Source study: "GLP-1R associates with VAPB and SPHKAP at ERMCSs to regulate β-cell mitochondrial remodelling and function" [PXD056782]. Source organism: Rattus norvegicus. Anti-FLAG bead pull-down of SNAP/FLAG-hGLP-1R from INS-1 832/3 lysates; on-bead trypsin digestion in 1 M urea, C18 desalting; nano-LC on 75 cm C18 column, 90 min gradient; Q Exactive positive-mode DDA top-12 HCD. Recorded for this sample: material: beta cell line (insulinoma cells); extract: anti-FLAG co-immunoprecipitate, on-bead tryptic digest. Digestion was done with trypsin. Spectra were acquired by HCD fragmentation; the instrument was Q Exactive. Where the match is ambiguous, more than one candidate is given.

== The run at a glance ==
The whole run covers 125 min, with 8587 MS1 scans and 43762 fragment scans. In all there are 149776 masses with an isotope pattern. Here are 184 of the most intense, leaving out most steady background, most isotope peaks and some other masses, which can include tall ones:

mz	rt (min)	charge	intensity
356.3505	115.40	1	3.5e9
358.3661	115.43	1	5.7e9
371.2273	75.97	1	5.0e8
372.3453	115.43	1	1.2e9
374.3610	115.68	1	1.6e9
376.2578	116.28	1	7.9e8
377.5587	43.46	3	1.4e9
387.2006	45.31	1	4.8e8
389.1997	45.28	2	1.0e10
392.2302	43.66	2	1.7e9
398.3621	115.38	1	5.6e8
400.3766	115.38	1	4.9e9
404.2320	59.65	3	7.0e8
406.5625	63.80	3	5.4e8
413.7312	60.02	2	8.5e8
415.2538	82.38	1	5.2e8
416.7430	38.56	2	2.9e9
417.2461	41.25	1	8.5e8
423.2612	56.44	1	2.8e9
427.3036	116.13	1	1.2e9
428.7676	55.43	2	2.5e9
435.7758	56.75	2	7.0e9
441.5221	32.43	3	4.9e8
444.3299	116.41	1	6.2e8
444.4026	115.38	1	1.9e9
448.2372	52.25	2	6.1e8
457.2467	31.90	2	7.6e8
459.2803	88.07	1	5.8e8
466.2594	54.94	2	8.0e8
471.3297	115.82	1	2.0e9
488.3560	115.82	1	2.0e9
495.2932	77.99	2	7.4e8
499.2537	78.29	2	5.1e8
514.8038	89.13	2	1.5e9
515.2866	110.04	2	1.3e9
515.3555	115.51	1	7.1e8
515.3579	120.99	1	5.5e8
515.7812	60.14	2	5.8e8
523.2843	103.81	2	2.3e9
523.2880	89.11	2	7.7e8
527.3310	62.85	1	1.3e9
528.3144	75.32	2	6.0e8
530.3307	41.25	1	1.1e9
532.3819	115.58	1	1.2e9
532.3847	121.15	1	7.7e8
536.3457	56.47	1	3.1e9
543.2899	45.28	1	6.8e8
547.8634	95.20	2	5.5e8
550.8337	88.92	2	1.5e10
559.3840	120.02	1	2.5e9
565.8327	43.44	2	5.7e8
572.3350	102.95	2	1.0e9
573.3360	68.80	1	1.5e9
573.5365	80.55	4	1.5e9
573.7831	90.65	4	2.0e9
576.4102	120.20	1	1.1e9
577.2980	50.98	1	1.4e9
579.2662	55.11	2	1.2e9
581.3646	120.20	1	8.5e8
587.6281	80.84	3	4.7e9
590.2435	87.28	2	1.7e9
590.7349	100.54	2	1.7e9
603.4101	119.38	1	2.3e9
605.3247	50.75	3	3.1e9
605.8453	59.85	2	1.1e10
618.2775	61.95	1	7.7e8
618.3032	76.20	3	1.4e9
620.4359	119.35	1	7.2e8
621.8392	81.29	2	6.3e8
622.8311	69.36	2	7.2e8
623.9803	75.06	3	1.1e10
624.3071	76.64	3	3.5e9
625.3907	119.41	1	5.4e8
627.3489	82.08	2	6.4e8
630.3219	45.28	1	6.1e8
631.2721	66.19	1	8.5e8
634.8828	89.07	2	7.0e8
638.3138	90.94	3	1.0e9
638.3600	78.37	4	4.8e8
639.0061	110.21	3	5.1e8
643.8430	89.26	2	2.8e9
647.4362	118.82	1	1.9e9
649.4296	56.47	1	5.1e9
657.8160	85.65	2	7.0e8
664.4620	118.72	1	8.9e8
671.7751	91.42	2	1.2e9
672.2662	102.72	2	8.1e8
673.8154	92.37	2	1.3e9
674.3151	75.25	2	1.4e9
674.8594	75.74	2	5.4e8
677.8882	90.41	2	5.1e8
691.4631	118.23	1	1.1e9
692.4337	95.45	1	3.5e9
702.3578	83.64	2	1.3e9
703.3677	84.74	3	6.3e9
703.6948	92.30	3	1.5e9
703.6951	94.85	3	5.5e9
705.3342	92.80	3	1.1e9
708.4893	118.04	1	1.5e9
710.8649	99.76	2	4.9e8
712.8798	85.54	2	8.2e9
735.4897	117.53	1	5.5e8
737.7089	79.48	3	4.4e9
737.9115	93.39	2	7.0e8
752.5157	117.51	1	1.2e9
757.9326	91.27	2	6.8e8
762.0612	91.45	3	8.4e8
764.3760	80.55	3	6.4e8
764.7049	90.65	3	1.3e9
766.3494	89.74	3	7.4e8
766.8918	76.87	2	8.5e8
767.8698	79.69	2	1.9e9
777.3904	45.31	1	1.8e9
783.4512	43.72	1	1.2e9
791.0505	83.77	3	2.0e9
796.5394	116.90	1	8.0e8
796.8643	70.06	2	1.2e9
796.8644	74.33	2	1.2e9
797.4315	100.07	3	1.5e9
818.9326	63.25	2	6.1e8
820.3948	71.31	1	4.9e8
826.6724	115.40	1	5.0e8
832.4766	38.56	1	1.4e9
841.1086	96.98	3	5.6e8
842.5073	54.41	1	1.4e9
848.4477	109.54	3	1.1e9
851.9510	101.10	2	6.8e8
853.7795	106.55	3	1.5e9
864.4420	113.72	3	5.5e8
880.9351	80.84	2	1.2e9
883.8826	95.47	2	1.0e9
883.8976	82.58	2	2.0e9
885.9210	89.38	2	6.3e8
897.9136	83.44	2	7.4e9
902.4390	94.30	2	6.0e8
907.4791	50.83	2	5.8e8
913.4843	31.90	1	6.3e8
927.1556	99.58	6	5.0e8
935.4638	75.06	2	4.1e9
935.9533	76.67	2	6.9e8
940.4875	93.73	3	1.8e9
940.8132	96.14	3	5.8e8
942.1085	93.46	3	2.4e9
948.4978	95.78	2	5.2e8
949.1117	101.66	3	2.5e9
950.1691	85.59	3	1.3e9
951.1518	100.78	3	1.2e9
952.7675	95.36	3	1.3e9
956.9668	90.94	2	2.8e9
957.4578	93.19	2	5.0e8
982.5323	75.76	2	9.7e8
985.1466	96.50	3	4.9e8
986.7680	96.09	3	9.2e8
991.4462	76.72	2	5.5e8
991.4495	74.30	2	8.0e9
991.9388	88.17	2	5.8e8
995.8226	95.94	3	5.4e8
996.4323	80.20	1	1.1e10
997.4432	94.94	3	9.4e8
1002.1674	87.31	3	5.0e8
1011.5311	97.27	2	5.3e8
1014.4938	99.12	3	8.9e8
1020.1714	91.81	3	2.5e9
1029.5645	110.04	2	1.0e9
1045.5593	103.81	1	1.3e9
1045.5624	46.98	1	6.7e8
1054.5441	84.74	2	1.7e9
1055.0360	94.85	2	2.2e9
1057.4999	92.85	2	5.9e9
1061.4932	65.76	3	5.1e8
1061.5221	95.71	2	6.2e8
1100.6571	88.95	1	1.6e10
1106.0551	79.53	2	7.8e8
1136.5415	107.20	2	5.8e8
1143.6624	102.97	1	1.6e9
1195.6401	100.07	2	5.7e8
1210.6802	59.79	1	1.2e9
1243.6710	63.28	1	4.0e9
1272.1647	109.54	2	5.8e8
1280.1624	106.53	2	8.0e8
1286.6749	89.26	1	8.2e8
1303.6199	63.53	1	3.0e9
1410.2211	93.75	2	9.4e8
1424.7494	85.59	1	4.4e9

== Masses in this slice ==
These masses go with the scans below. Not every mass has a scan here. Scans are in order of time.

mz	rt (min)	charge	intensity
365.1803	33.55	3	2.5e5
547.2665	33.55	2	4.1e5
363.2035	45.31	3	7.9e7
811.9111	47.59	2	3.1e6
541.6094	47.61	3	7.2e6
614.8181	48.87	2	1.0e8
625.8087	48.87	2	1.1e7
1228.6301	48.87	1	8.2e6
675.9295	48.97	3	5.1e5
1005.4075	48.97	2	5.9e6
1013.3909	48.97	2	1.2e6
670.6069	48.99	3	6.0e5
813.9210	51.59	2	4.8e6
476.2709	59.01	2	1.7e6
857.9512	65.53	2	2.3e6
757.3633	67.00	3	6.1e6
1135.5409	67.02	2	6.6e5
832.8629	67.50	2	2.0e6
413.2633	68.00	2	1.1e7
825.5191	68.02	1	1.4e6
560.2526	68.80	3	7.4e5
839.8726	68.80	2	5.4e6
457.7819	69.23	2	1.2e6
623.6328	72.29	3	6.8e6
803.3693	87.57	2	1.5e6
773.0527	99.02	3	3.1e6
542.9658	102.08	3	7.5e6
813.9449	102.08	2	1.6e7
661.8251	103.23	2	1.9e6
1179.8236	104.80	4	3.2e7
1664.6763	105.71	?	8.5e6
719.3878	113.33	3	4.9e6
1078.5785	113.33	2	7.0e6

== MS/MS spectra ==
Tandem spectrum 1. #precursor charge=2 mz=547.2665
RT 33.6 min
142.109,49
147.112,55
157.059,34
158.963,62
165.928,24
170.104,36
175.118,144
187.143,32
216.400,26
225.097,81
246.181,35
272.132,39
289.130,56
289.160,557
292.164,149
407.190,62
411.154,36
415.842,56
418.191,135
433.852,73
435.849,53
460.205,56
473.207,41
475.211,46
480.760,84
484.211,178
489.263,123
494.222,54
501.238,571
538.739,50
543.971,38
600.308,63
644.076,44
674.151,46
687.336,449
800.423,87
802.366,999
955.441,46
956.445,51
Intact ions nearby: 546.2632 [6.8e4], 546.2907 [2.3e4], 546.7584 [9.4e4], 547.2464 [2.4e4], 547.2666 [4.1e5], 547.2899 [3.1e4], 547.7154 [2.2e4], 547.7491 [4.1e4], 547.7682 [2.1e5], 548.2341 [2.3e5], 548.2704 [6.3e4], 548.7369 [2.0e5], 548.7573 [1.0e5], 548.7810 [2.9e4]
Candidate sequences: {"YKDSVPDNR": "99%"}
Explained peaks:
- 175.118: y1
- 289.160: y2
- 501.238: y4
- 600.308: y5
- 687.336: y6
- 802.366: y7
- 292.164: b2
- 407.190: b3
- 494.222: b4
- 460.205: b8^2+
- 272.132: y2-NH3
- 484.211: y4-NH3

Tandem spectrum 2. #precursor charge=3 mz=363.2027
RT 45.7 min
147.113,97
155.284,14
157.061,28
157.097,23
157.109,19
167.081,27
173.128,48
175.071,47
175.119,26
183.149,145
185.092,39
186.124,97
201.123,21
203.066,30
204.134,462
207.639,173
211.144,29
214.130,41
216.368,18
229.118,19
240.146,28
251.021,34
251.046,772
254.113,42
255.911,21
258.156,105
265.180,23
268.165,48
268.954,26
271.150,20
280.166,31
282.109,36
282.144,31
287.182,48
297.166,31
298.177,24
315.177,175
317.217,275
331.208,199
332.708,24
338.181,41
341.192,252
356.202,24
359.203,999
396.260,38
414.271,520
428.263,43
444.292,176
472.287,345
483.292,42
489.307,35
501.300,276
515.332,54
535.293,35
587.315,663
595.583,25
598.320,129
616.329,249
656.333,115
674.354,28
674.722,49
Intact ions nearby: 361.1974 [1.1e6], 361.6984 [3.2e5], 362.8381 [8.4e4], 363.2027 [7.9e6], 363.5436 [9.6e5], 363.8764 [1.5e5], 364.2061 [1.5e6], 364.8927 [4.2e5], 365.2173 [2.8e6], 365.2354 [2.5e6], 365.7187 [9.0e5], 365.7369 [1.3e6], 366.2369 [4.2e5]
Candidate sequences: unknown

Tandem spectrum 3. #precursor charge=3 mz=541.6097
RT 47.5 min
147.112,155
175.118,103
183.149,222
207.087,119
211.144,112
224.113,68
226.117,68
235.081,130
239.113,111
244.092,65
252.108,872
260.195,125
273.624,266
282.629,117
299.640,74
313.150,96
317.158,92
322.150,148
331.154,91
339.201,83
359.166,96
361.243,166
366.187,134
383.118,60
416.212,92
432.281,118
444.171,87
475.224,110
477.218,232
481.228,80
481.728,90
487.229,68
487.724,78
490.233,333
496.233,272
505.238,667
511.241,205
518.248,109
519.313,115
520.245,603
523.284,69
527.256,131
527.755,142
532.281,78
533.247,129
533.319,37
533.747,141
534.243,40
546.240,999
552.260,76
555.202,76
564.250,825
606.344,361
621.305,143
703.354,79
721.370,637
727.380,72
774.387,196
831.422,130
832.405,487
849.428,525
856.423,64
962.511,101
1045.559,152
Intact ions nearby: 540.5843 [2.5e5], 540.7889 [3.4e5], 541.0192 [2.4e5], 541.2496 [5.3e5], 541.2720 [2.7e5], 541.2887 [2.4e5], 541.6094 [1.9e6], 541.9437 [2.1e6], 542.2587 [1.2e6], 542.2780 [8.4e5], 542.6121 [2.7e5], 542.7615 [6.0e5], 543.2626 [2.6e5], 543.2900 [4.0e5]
Candidate sequences: {"HNPQSPLQDSSATLK": "99%"}
Explained peaks:
- 147.112: y1
- 260.195: y2
- 361.243: y3
- 432.281: y4
- 519.313: y5
- 606.344: y6
- 721.370: y7
- 849.428: y8
- 962.511: y9
- 252.108: b2
- 477.218: b4
- 239.113: b4^2+
- 564.250: b5
- 282.629: b5^2+
- 331.154: b6^2+
- 774.387: b7
- 703.354: y7-H2O
- 831.422: y8-H2O
- 832.405: y8-NH3
- 416.212: y8-H2O^2+
- 235.081: b2-NH3
- 546.240: b5-H2O
- 273.624: b5-H2O^2+
- 322.150: b6-H2O^2+
- 224.113: a2
- 183.149: int PL-CO
- 211.144: int PL
- 226.117: int PQ
- 244.092: int QD
- 313.150: int PQS
- 339.201: int PLQ
- 523.284: int PQSPL

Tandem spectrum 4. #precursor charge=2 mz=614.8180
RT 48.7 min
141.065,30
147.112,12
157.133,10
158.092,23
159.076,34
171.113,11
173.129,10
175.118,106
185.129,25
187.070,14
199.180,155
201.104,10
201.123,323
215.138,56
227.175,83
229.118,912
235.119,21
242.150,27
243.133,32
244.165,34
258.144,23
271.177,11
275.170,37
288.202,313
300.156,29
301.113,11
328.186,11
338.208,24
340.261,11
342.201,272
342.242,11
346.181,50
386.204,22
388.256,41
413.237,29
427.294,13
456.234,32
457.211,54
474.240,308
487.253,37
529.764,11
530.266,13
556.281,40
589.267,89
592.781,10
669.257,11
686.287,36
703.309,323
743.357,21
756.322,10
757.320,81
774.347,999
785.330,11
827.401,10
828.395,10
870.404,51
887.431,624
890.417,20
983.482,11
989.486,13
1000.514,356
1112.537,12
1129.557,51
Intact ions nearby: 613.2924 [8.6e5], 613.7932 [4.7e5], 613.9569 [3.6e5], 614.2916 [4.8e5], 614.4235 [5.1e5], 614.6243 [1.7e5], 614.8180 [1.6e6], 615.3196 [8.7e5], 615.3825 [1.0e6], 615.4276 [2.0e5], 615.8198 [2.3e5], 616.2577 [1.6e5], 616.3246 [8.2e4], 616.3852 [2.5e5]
Candidate sequences: {"VEIIANDQGNR": "99%"}
Explained peaks:
- 175.118: y1
- 346.181: y3
- 474.240: y4
- 589.267: y5
- 703.309: y6
- 774.347: y7
- 887.431: y8
- 1000.514: y9
- 1129.557: y10
- 229.118: b2
- 342.201: b3
- 158.092: y1-NH3
- 457.211: y4-NH3
- 686.287: y6-NH3
- 757.320: y7-NH3
- 870.404: y8-NH3
- 983.482: y9-NH3
- 1112.537: y10-NH3
- 556.281: y10-H2O^2+
- 201.123: a2
- 157.133: int IA-CO
- 185.129: int IA
- 199.180: int II-CO
- 215.138: int EI-CO
- 227.175: int II
- 243.133: int EI
- 301.113: int AND

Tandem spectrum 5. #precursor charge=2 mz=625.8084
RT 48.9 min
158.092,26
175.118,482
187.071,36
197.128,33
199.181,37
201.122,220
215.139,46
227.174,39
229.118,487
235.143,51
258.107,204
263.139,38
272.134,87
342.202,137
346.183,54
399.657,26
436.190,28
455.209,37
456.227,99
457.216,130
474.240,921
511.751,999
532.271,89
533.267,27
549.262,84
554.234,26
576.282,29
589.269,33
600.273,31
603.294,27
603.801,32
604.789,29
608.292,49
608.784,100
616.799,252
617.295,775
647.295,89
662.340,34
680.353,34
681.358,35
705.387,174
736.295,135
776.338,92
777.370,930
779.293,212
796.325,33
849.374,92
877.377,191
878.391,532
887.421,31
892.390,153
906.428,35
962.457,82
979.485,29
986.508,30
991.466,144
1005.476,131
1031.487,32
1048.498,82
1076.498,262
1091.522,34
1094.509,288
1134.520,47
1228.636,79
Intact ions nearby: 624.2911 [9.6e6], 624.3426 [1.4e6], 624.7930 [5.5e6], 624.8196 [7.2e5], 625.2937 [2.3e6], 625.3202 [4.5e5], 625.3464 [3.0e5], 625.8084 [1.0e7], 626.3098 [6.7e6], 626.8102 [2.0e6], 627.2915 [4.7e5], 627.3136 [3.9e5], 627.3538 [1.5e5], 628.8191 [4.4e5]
Candidate sequences: no reliable match

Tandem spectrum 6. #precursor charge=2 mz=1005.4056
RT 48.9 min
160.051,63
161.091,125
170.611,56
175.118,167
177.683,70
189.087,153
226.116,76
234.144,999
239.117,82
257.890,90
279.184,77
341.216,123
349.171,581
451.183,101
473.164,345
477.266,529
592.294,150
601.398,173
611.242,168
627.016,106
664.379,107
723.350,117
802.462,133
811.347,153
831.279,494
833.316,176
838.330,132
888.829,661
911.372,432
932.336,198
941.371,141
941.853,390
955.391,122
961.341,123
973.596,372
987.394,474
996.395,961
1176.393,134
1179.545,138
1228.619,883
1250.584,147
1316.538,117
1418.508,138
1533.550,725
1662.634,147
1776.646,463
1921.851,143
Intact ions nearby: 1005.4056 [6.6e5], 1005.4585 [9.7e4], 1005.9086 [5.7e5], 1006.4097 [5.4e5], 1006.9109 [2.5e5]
Candidate sequences: {"TSFDENDSEELEDKDSK plus a sodium ion in place of a proton (+21.982 Da), site not determined": "90%"}
Explained peaks:
- 234.144: y2
- 349.171: y3
- 477.266: y4
- 592.294: y5
- 1179.545: y10
- 1316.538: y11
- 911.372: y15^2+
- 189.087: b2
- 451.183: b4
- 831.279: b7
- 1176.393: b10
- 1418.508: b12
- 1533.550: b13
- 1776.646: b15
- 888.829: b15^2+
- 161.091: a2
- 996.395: precursor-H2O^2+

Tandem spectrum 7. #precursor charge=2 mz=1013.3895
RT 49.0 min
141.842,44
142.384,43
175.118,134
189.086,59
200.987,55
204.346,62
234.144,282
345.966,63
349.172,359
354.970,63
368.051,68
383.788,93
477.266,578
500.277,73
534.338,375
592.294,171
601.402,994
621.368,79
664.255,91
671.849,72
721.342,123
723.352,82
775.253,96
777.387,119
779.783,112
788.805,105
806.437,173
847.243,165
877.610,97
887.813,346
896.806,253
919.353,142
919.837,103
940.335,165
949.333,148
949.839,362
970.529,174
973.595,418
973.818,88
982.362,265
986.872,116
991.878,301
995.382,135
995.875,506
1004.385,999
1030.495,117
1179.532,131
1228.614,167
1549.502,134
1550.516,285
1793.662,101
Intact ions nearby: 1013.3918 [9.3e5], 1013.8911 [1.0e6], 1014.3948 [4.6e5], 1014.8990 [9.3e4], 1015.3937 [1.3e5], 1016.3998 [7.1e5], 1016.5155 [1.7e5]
Relative to scan 6, this peptide measures about 15.97 Da heavier. The peaks in common include scan 6's b2, y2, y3, y4, y5 and y10. Moved by the same mass, divided by the ion's charge: that scan's b7 to 847.243, b13 to 1549.502, b15^2+ to 896.806, y15^2+ to 919.353.
Candidate sequences: {"TSFDENDSEELEDKDSK and a calcium ion in place of two protons (+37.947 Da), position not fixed by the fragments": "90%"}
Explained peaks:
- 234.144: y2
- 349.172: y3
- 477.266: y4
- 592.294: y5
- 721.342: y6
- 1179.532: y10
- 919.353: y15^2+
- 189.086: b2
- 847.243: b7
- 1549.502: b13
- 896.806: b15^2+
- 940.335: b16^2+
- 887.813: b15-H2O^2+
- 1004.385: precursor-H2O^2+

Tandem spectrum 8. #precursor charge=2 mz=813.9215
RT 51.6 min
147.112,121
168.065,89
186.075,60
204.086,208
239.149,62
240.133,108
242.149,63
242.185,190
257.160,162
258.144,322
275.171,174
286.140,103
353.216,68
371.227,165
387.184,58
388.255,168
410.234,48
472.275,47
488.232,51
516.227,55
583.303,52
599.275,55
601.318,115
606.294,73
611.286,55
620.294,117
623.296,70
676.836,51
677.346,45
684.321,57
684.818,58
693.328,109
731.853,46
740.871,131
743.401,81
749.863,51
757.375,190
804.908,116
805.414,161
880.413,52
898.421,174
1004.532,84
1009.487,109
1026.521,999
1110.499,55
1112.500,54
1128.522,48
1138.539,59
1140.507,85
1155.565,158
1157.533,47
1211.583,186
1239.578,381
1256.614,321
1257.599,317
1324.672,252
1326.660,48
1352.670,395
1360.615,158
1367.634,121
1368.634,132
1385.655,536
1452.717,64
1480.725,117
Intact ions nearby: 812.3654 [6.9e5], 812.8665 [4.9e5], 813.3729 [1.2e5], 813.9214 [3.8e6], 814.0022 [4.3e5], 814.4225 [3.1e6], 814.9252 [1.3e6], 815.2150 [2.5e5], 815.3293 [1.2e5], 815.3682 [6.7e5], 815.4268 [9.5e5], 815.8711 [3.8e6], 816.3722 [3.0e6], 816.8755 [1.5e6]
Candidate sequences: {"LKETEPGEAYVIQK, carrying a sodium ion in place of a proton (+21.982 Da) at an undetermined site": "90%"}
Explained peaks:
- 147.112: y1
- 275.171: y2
- 388.255: y3
- 1026.521: y9
- 1155.565: y10
- 1256.614: y11
- 1385.655: y12
- 693.328: y12^2+
- 757.375: y13^2+
- 242.185: b2
- 371.227: b3
- 472.275: b4
- 601.318: b5
- 1140.507: b10
- 1239.578: b11
- 620.294: b11^2+
- 1352.670: b12
- 676.836: b12^2+
- 1480.725: b13
- 740.871: b13^2+
- 257.160: y2-H2O
- 258.144: y2-NH3
- 1009.487: y9-NH3
- 1138.539: y10-NH3
- 1367.634: y12-H2O
- 1368.634: y12-NH3
- 684.321: y12-H2O^2+
- 684.818: y12-NH3^2+
- 353.216: b3-H2O
- 583.303: b5-H2O
- 611.286: b11-H2O^2+
- 731.853: b13-H2O^2+
- 1211.583: a11
- 1324.672: a12
- 804.908: precursor-H2O^2+
- 805.414: precursor-NH3^2+
- 242.149: int IQ
- 488.232: int KETE

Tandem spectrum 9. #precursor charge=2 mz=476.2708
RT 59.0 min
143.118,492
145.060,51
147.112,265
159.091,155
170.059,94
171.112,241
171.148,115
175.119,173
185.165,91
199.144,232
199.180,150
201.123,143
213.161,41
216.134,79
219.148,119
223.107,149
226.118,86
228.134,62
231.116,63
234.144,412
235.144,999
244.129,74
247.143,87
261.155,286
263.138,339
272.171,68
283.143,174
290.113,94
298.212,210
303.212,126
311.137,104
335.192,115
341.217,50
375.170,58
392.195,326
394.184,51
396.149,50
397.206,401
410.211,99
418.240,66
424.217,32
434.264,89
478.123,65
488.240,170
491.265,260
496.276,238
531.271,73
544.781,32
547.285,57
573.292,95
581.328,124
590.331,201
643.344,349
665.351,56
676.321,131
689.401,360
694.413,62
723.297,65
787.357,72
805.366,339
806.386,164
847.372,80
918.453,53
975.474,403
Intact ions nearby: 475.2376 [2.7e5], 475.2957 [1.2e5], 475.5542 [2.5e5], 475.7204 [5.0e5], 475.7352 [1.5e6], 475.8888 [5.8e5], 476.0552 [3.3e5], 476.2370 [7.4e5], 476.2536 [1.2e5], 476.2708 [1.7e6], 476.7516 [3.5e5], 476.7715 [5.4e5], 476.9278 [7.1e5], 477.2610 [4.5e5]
Candidate sequences: {"YVVVVMNK": "99%"}
Explained peaks:
- 147.112: y1
- 261.155: y2
- 392.195: y3
- 491.265: y4
- 590.331: y5
- 689.401: y6
- 263.138: b2
- 244.129: y2-NH3
- 375.170: y3-NH3
- 235.144: a2
- 298.212: int VVV

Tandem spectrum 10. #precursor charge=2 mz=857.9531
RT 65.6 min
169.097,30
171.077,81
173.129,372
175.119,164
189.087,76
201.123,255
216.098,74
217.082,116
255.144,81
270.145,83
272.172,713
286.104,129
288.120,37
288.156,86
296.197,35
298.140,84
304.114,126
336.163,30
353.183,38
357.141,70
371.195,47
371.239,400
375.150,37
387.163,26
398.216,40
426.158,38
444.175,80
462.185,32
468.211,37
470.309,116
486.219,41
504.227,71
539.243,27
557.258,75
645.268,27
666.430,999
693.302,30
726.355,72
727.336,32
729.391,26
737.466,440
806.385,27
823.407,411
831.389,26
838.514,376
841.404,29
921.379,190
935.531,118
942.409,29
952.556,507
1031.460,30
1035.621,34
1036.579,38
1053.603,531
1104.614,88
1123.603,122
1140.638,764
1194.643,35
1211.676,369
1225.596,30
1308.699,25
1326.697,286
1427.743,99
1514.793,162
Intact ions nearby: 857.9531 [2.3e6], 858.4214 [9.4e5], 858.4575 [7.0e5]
Candidate sequences: {"SLSTDASTNTAPVVVPR": "99%"}
Explained peaks:
- 175.119: y1
- 272.172: y2
- 371.239: y3
- 470.309: y4
- 666.430: y6
- 737.466: y7
- 838.514: y8
- 952.556: y9
- 1053.603: y10
- 1140.638: y11
- 1211.676: y12
- 1326.697: y13
- 1427.743: y14
- 1514.793: y15
- 201.123: b2
- 288.156: b3
- 504.227: b5
- 255.144: y2-NH3
- 935.531: y9-NH3
- 1036.579: y10-NH3
- 1123.603: y11-NH3
- 1194.643: y12-NH3
- 1308.699: y13-H2O
- 270.145: b3-H2O
- 371.195: b4-H2O
- 486.219: b5-H2O
- 557.258: b6-H2O
- 1031.460: b11-H2O
- 173.129: a2
- 169.097: int AP
- 171.077: int ST-H2O
- 189.087: int ST
- 216.098: int TN
- 217.082: int TD
- 286.104: int STD-H2O
- 288.120: int TDA
- 296.197: int PVV
- 304.114: int STD
- 375.150: int STDA

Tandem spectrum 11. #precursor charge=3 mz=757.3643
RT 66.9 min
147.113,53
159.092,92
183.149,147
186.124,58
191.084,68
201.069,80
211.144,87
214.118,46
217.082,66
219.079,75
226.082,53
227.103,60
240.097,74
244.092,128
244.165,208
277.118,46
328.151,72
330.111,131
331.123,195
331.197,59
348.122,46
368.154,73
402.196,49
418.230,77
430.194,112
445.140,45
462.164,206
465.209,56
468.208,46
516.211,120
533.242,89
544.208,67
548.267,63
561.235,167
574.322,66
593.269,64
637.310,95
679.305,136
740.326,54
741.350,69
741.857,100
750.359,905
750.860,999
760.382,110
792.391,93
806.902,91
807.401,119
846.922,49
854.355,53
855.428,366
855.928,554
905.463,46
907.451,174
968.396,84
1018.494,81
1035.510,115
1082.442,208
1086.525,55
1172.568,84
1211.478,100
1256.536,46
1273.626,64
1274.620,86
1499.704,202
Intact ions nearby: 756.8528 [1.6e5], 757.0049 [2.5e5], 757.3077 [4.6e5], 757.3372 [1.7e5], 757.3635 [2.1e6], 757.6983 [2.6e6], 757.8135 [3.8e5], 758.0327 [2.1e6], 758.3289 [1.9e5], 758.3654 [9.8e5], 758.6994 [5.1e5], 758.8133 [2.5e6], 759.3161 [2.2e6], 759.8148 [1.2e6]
Candidate sequences: {"MSENVPLPETHQFGEGVSSPK": "99%"}
Explained peaks:
- 147.113: y1
- 244.165: y2
- 331.197: y3
- 418.230: y4
- 574.322: y6
- 760.382: y8
- 907.451: y9
- 1035.510: y10
- 1172.568: y11
- 1273.626: y12
- 637.310: y12^2+
- 1499.704: y14
- 750.359: y14^2+
- 806.902: y15^2+
- 855.428: y16^2+
- 219.079: b2
- 348.122: b3
- 462.164: b4
- 561.235: b5
- 741.350: y14-H2O^2+
- 201.069: b2-H2O
- 330.111: b3-H2O
- 445.140: b4-NH3
- 544.208: b5-NH3
- 191.084: a2
- 533.242: a5
- 183.149: int PL-CO
- 186.124: int NV-CO
- 211.144: int PL
- 214.118: int NV
- 217.082: int SE
- 226.082: int EN-H2O
- 227.103: int PE
- 244.092: int EN
- 328.151: int PET
- 331.123: int SEN
- 368.154: int ETH
- 430.194: int SENV
- 465.209: int PETH
- 593.269: int PETHQ
- 741.857: y14-H2O^2+ isotope
- 750.860: y14^2+ isotope
- 807.401: y15^2+ isotope
- 855.928: y16^2+ isotope
- 1274.620: y12 isotope

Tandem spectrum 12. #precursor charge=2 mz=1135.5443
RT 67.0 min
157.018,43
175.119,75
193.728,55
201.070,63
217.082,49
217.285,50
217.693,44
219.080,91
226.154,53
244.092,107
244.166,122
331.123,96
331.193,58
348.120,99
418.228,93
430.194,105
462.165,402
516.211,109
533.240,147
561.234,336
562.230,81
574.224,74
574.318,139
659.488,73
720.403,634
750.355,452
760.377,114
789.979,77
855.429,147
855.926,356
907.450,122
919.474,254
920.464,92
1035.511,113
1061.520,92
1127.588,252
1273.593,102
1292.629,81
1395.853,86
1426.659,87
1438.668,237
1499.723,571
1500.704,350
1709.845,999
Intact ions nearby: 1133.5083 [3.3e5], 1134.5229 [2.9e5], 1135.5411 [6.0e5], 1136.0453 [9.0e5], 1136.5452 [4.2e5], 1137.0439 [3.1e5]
Same neutral mass as scan 11, in a different charge state and at about the same time. The peaks in common include scan 11's y4, y6, y8, y9, y10, y14, y14^2+ and y16^2+.
Candidate sequences: {"MSENVPLPETHQFGEGVSSPK": "99%"}
Explained peaks:
- 244.166: y2
- 331.193: y3
- 418.228: y4
- 574.318: y6
- 760.377: y8
- 907.450: y9
- 1035.511: y10
- 1273.593: y12
- 1499.723: y14
- 750.355: y14^2+
- 1709.845: y16
- 855.429: y16^2+
- 219.080: b2
- 348.120: b3
- 462.165: b4
- 561.234: b5
- 226.154: y2-H2O
- 1061.520: y20-NH3^2+
- 201.070: b2-H2O
- 533.240: a5
- 217.082: int SE
- 244.092: int EN
- 331.123: int SEN
- 430.194: int SENV

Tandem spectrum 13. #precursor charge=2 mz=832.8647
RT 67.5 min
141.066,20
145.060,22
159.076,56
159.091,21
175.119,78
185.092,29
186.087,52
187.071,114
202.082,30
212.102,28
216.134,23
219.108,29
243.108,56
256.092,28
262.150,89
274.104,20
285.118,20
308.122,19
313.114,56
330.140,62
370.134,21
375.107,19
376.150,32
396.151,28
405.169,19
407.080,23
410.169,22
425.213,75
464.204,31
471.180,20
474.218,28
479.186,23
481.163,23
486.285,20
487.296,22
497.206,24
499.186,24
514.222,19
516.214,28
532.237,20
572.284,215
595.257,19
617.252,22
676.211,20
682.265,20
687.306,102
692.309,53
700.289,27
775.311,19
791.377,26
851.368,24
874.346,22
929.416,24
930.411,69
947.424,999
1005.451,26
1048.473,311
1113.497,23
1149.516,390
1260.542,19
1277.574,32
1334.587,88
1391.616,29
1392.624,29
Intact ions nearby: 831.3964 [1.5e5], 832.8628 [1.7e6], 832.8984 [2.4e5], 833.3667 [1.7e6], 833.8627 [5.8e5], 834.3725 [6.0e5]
Candidate sequences: {"GESGGQTTPYDFYSR": "99%"}
Explained peaks:
- 175.119: y1
- 262.150: y2
- 425.213: y3
- 572.284: y4
- 687.306: y5
- 947.424: y7
- 474.218: y7^2+
- 1048.473: y8
- 1149.516: y9
- 1277.574: y10
- 1334.587: y11
- 1391.616: y12
- 187.071: b2
- 274.104: b3
- 617.252: b7
- 929.416: y7-H2O
- 930.411: y7-NH3
- 1260.542: y10-NH3
- 256.092: b3-H2O
- 313.114: b4-H2O
- 370.134: b5-H2O
- 700.289: b8-H2O
- 159.076: a2
- 145.060: int SG
- 186.087: int GQ
- 202.082: int SGG
- 243.108: int GGQ
- 330.140: int SGGQ
- 376.150: int PYD
- 1392.624: y12 isotope

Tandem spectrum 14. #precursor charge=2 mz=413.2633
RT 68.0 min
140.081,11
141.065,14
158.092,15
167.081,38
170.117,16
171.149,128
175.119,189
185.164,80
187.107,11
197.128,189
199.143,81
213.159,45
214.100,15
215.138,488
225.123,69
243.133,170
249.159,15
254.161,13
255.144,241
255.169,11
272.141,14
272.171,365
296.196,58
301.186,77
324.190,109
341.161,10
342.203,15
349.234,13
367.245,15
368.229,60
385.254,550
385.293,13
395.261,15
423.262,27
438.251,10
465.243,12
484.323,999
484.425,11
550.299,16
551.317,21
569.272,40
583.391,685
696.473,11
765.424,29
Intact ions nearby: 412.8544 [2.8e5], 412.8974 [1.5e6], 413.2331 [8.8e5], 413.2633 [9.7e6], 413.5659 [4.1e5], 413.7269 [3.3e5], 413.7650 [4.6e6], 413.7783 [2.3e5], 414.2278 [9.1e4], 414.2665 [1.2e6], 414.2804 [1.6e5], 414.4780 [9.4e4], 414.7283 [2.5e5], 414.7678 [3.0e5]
Candidate sequences: {"ELVVLPR": "99%"}
Explained peaks:
- 175.119: y1
- 272.171: y2
- 385.254: y3
- 484.323: y4
- 583.391: y5
- 696.473: y6
- 243.133: b2
- 342.203: b3
- 158.092: y1-NH3
- 254.161: y2-H2O
- 255.144: y2-NH3
- 367.245: y3-H2O
- 368.229: y3-NH3
- 225.123: b2-H2O
- 324.190: b3-H2O
- 423.262: b4-H2O
- 215.138: a2
- 171.149: int VV-CO
- 185.164: int LV-CO
- 199.143: int VV
- 213.159: int LV

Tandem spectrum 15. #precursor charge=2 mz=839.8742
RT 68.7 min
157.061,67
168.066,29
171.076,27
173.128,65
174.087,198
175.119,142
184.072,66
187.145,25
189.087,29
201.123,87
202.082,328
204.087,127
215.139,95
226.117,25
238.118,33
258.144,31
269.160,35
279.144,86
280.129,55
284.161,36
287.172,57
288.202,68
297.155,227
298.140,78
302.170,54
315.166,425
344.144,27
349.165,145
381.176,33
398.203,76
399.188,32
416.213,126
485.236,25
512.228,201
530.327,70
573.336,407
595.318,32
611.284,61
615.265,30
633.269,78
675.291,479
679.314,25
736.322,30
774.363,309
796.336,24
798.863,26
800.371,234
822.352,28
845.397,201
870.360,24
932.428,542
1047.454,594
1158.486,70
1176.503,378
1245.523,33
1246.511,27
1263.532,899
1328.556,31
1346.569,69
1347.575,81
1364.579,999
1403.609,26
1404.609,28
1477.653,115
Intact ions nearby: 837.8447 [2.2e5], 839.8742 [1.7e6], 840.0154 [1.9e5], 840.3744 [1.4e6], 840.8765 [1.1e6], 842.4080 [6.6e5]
Candidate sequences: {"NSLTSEDSAVYYCAR": "99%"}
Explained peaks:
- 175.119: y1
- 349.165: y3
- 512.228: y4
- 675.291: y5
- 774.363: y6
- 845.397: y7
- 932.428: y8
- 1047.454: y9
- 1176.503: y10
- 1263.532: y11
- 1364.579: y12
- 1477.653: y13
- 202.082: b2
- 315.166: b3
- 416.213: b4
- 1158.486: y10-H2O
- 1245.523: y11-H2O
- 1246.511: y11-NH3
- 1346.569: y12-H2O
- 184.072: b2-H2O
- 297.155: b3-H2O
- 298.140: b3-NH3
- 398.203: b4-H2O
- 399.188: b4-NH3
- 485.236: b5-H2O
- 615.265: b6-NH3
- 174.087: a2
- 287.172: a3
- 171.076: int TS-H2O
- 173.128: int SL-CO
- 187.145: int LT-CO
- 189.087: int TS
- 201.123: int SL
- 215.139: int LT
- 258.144: int SAV
- 284.161: int SLT-H2O
- 302.170: int SLT
- 1347.575: y12-H2O isotope

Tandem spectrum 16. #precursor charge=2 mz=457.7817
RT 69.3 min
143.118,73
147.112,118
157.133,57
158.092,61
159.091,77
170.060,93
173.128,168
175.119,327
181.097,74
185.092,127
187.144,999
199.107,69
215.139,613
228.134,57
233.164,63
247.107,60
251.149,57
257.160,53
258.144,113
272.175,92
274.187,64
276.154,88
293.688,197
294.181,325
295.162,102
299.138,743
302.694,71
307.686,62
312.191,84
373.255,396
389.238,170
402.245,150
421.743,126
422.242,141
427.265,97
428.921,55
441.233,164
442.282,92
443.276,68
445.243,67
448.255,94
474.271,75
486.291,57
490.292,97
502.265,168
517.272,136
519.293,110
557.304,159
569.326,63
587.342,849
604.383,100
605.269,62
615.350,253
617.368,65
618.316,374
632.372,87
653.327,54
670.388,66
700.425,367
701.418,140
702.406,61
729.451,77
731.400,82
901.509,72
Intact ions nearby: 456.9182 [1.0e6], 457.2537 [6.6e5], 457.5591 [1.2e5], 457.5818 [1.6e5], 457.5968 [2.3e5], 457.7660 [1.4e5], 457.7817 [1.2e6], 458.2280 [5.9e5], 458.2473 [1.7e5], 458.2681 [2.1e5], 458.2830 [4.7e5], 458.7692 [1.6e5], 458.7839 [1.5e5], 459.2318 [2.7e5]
Candidate sequences: {"TLIPTLEK": "99%"}
Explained peaks:
- 147.112: y1
- 276.154: y2
- 389.238: y3
- 490.292: y4
- 587.342: y5
- 700.425: y6
- 215.139: b2
- 258.144: y2-H2O
- 569.326: y5-H2O
- 187.144: a2
- 294.181: int IPT-H2O
- 312.191: int IPT
- 441.233: int PTLE

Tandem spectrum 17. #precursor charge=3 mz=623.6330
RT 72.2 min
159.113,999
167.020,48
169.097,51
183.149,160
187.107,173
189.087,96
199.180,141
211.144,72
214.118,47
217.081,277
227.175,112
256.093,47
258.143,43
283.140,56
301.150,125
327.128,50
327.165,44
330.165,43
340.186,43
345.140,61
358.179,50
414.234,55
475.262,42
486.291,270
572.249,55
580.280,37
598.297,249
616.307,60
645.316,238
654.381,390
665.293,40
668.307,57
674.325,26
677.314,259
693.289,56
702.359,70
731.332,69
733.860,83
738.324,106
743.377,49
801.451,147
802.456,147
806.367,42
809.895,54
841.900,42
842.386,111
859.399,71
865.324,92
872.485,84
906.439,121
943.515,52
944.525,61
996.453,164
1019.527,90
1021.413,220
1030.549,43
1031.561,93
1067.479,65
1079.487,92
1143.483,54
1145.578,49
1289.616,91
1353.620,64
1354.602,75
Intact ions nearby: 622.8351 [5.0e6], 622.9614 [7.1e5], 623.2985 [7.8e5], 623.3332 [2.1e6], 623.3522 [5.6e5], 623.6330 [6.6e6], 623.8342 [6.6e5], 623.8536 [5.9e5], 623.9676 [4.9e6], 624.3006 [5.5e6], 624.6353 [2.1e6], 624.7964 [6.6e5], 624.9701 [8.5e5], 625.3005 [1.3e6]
Candidate sequences: unknown

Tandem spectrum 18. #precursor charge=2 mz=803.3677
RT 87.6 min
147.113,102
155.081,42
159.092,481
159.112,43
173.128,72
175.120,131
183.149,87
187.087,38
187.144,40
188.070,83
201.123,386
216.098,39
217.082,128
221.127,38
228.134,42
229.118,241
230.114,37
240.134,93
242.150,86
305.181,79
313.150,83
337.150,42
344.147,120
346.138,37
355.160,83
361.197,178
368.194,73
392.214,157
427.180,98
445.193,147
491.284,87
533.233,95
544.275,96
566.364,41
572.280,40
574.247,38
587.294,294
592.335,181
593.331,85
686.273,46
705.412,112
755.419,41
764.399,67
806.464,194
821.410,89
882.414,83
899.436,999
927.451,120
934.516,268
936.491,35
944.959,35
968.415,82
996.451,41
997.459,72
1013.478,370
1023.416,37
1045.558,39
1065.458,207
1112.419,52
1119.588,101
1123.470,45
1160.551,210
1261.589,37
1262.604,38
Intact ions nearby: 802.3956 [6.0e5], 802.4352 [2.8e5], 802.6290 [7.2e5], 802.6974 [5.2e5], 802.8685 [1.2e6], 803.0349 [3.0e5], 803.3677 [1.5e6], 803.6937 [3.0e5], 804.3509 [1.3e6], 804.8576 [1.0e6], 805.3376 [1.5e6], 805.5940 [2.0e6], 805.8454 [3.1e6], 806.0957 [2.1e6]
Candidate sequences: {"DLDTFNPNTPEWR isolated at M+1": "90%"}
Explained peaks:
- 175.120: y1
- 361.197: y2
- 587.294: y4
- 899.436: y7
- 1013.478: y8
- 1160.551: y9
- 1261.589: y10
- 229.118: b2
- 344.147: b3
- 445.193: b4
- 882.414: y7-NH3
- 996.451: y8-NH3
- 427.180: b4-H2O
- 574.247: b5-H2O
- 201.123: a2
- 216.098: int NT
- 217.082: int DT
- 313.150: int PNT
- 159.092: W immonium
- 997.459: y8-NH3 isotope

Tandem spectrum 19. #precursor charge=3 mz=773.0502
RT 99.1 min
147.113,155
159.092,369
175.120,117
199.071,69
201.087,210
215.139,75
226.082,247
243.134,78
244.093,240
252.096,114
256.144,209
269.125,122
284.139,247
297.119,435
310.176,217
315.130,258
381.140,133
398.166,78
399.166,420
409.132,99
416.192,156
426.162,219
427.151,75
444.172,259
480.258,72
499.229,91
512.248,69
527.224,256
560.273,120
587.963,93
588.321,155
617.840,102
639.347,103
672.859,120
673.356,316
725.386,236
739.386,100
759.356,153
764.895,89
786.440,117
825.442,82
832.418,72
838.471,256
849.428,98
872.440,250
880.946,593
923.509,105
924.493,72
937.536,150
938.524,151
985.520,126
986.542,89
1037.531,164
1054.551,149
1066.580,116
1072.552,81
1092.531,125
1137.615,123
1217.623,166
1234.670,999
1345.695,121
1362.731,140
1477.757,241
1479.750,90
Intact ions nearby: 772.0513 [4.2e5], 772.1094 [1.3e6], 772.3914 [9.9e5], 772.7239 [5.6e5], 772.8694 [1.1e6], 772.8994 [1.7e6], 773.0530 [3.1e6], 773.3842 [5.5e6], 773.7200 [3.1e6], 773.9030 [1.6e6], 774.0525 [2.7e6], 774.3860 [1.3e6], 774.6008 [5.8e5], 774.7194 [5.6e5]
Candidate sequences: {"ENAEIPWDQPAEVLHNWIR": "99%"}
Explained peaks:
- 175.120: y1
- 588.321: y4
- 725.386: y5
- 838.471: y6
- 937.536: y7
- 1066.580: y8
- 1137.615: y9
- 1234.670: y10
- 617.840: y10^2+
- 1362.731: y11
- 1477.757: y12
- 739.386: y12^2+
- 832.418: y13^2+
- 880.946: y14^2+
- 1037.531: y17^2+
- 244.093: b2
- 315.130: b3
- 444.172: b4
- 1345.695: y11-NH3
- 672.859: y11-H2O^2+
- 673.356: y11-NH3^2+
- 872.440: y14-NH3^2+
- 226.082: b2-H2O
- 297.119: b3-H2O
- 426.162: b4-H2O
- 427.151: b4-NH3
- 201.087: int AE
- 215.139: int EI-CO
- 243.134: int EI
- 256.144: int PW-CO
- 284.139: int PW
- 399.166: int PWD
- 512.248: int IPWD
- 527.224: int PWDQ
- 159.092: W immonium

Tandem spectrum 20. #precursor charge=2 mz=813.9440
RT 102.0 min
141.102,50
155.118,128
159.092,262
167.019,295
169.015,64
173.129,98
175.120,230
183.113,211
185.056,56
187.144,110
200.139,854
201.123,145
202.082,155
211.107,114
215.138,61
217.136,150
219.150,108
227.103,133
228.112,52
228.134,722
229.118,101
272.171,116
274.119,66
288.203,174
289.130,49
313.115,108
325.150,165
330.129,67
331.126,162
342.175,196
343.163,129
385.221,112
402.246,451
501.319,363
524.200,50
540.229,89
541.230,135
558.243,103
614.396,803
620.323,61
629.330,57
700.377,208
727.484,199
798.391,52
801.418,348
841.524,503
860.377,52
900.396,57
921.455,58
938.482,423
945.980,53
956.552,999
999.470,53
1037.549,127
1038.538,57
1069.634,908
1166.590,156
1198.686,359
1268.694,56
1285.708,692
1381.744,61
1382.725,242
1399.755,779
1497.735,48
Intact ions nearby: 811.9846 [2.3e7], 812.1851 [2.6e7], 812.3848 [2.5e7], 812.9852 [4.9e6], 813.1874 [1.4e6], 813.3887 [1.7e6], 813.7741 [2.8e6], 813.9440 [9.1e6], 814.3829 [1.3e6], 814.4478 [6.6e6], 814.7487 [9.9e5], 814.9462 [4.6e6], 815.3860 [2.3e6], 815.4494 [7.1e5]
Candidate sequences: {"NLNSEIDNILVNLR": "99%"}
Explained peaks:
- 175.120: y1
- 288.203: y2
- 402.246: y3
- 501.319: y4
- 614.396: y5
- 727.484: y6
- 841.524: y7
- 956.552: y8
- 1069.634: y9
- 1198.686: y10
- 1285.708: y11
- 1399.755: y12
- 700.377: y12^2+
- 228.134: b2
- 342.175: b3
- 558.243: b5
- 900.396: b8
- 385.221: y3-NH3
- 1268.694: y11-NH3
- 1381.744: y12-H2O
- 1382.725: y12-NH3
- 211.107: b2-NH3
- 325.150: b3-NH3
- 541.230: b5-NH3
- 200.139: a2
- 201.123: int ID-CO
- 202.082: int NS
- 229.118: int ID
- 313.115: int NSE-H2O
- 331.126: int NSE
- 343.163: int IDN

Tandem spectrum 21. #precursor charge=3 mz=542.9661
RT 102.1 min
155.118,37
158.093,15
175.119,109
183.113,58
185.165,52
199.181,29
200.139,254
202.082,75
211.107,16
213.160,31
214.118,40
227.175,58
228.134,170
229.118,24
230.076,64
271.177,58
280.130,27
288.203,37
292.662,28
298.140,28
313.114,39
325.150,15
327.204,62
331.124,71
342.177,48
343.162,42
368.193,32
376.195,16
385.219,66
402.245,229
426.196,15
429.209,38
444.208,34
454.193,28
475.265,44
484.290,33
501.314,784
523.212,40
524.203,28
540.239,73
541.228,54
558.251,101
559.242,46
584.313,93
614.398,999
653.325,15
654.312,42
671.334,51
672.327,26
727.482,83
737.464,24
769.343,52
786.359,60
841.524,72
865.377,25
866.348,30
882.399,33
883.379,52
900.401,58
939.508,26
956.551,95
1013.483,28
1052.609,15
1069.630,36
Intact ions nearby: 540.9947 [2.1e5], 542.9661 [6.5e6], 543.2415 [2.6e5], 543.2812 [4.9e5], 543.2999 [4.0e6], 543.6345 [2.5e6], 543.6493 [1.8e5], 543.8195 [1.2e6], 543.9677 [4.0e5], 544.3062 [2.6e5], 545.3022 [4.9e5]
Same neutral mass as scan 20, in a different charge state and at about the same time. The peaks in common include that scan's y2, y3, y4, y5, y6, y7, y8 and y9.
Candidate sequences: {"NLNSEIDNILVNLR": "99%"}
Explained peaks:
- 175.119: y1
- 288.203: y2
- 402.245: y3
- 501.314: y4
- 614.398: y5
- 727.482: y6
- 841.524: y7
- 956.551: y8
- 1069.630: y9
- 228.134: b2
- 342.177: b3
- 429.209: b4
- 558.251: b5
- 671.334: b6
- 786.359: b7
- 900.401: b8
- 1013.483: b9
- 158.093: y1-NH3
- 271.177: y2-NH3
- 385.219: y3-NH3
- 484.290: y4-NH3
- 1052.609: y9-NH3
- 211.107: b2-NH3
- 325.150: b3-NH3
- 540.239: b5-H2O
- 541.228: b5-NH3
- 653.325: b6-H2O
- 654.312: b6-NH3
- 769.343: b7-NH3
- 882.399: b8-H2O
- 883.379: b8-NH3
- 200.139: a2
- 185.165: int LV-CO
- 199.181: int IL-CO
- 202.082: int NS
- 213.160: int LV
- 214.118: int VN
- 227.175: int IL
- 229.118: int ID
- 230.076: int DN
- 313.114: int NSE-H2O
- 327.204: int LVN
- 331.124: int NSE
- 343.162: int IDN
- 444.208: int LNSE

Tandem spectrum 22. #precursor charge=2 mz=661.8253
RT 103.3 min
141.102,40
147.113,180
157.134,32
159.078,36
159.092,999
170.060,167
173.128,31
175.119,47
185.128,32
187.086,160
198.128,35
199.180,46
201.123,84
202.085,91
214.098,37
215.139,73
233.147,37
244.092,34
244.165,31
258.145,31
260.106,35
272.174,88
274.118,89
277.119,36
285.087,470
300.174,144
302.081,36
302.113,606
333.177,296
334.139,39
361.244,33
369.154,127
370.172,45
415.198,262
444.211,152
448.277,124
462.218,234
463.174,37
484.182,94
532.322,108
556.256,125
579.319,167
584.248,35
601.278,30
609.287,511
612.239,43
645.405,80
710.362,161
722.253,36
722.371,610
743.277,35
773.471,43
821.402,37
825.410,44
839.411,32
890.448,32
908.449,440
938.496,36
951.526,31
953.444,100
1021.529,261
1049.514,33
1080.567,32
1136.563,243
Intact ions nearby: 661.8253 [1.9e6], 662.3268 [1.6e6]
Candidate sequences: {"WDLWLFEGEK": "99%"}
Explained peaks:
- 147.113: y1
- 333.177: y3
- 462.218: y4
- 609.287: y5
- 722.371: y6
- 908.449: y7
- 1021.529: y8
- 1136.563: y9
- 302.113: b2
- 415.198: b3
- 601.278: b4
- 258.145: y2-H2O
- 444.211: y4-H2O
- 274.118: a2
- 277.119: int FE
- 334.139: int FEG
- 159.092: W immonium

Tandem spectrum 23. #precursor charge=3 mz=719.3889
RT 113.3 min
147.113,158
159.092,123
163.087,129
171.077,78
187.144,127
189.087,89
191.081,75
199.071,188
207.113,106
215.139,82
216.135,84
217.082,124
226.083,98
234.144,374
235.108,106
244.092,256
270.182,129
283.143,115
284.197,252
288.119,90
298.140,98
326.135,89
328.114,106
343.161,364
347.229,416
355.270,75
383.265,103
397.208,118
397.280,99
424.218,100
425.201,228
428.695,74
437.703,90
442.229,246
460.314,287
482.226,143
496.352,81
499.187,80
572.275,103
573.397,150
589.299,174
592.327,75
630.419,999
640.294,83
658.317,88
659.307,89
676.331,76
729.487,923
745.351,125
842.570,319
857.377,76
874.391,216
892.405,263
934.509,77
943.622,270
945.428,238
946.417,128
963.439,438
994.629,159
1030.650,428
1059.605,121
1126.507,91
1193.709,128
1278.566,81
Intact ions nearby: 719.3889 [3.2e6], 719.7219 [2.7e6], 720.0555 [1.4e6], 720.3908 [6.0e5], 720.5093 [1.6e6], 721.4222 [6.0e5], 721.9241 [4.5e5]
Candidate sequences: {"QDVVFSSEAYSTLVGLLLSK": "99%"}
Explained peaks:
- 147.113: y1
- 234.144: y2
- 347.229: y3
- 460.314: y4
- 573.397: y5
- 630.419: y6
- 729.487: y7
- 842.570: y8
- 943.622: y9
- 1030.650: y10
- 1193.709: y11
- 244.092: b2
- 343.161: b3
- 442.229: b4
- 589.299: b5
- 676.331: b6
- 892.405: b8
- 963.439: b9
- 1126.507: b10
- 216.135: y2-H2O
- 226.083: b2-H2O
- 326.135: b3-NH3
- 424.218: b4-H2O
- 425.201: b4-NH3
- 572.275: b5-NH3
- 658.317: b6-H2O
- 659.307: b6-NH3
- 745.351: b7-H2O
- 874.391: b8-H2O
- 945.428: b9-H2O
- 946.417: b9-NH3
- 171.077: int ST-H2O
- 187.144: int TL-CO
- 189.087: int ST
- 199.071: int SE-H2O
- 207.113: int FS-CO
- 215.139: int TL
- 217.082: int SE
- 235.108: int FS
- 270.182: int LVG
- 284.197: int GLL
- 288.119: int SEA
- 383.265: int LVGL
- 397.280: int GLLL

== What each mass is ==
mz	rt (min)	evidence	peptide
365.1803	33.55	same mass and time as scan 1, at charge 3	YKDSVPDNR
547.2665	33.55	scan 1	YKDSVPDNR
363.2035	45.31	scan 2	not assigned
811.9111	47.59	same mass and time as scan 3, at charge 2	HNPQSPLQDSSATLK
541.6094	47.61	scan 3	HNPQSPLQDSSATLK
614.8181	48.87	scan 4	VEIIANDQGNR
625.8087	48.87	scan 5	not assigned
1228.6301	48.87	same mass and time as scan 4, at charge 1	VEIIANDQGNR
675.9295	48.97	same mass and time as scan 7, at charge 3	TSFDENDSEELEDKDSK + a calcium ion in place of two protons (+37.947 Da) (site open)
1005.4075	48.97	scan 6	TSFDENDSEELEDKDSK plus a sodium ion in place of a proton (+21.982 Da), site not determined
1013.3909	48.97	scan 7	TSFDENDSEELEDKDSK and a calcium ion in place of two protons (+37.947 Da), position not fixed by the fragments
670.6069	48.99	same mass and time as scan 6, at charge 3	TSFDENDSEELEDKDSK plus a sodium ion in place of a proton (+21.982 Da), site not determined
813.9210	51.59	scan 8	LKETEPGEAYVIQK with a sodium ion in place of a proton (+21.982 Da); the site is not settled
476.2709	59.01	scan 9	YVVVVMNK
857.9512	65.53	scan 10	SLSTDASTNTAPVVVPR
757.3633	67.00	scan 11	MSENVPLPETHQFGEGVSSPK
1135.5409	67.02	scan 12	MSENVPLPETHQFGEGVSSPK
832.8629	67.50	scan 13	GESGGQTTPYDFYSR
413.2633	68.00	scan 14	ELVVLPR
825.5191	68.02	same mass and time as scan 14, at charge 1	ELVVLPR
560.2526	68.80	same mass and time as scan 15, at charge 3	NSLTSEDSAVYYCAR
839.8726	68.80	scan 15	NSLTSEDSAVYYCAR
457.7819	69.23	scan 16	TLIPTLEK
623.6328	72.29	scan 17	not assigned
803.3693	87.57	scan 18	DLDTFNPNTPEWR isolated at M+1
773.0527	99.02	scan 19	ENAEIPWDQPAEVLHNWIR
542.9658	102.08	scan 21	NLNSEIDNILVNLR
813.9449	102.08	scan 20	NLNSEIDNILVNLR
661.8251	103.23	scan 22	WDLWLFEGEK
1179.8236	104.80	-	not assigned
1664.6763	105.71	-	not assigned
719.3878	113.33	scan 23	QDVVFSSEAYSTLVGLLLSK
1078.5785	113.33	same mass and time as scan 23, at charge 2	QDVVFSSEAYSTLVGLLLSK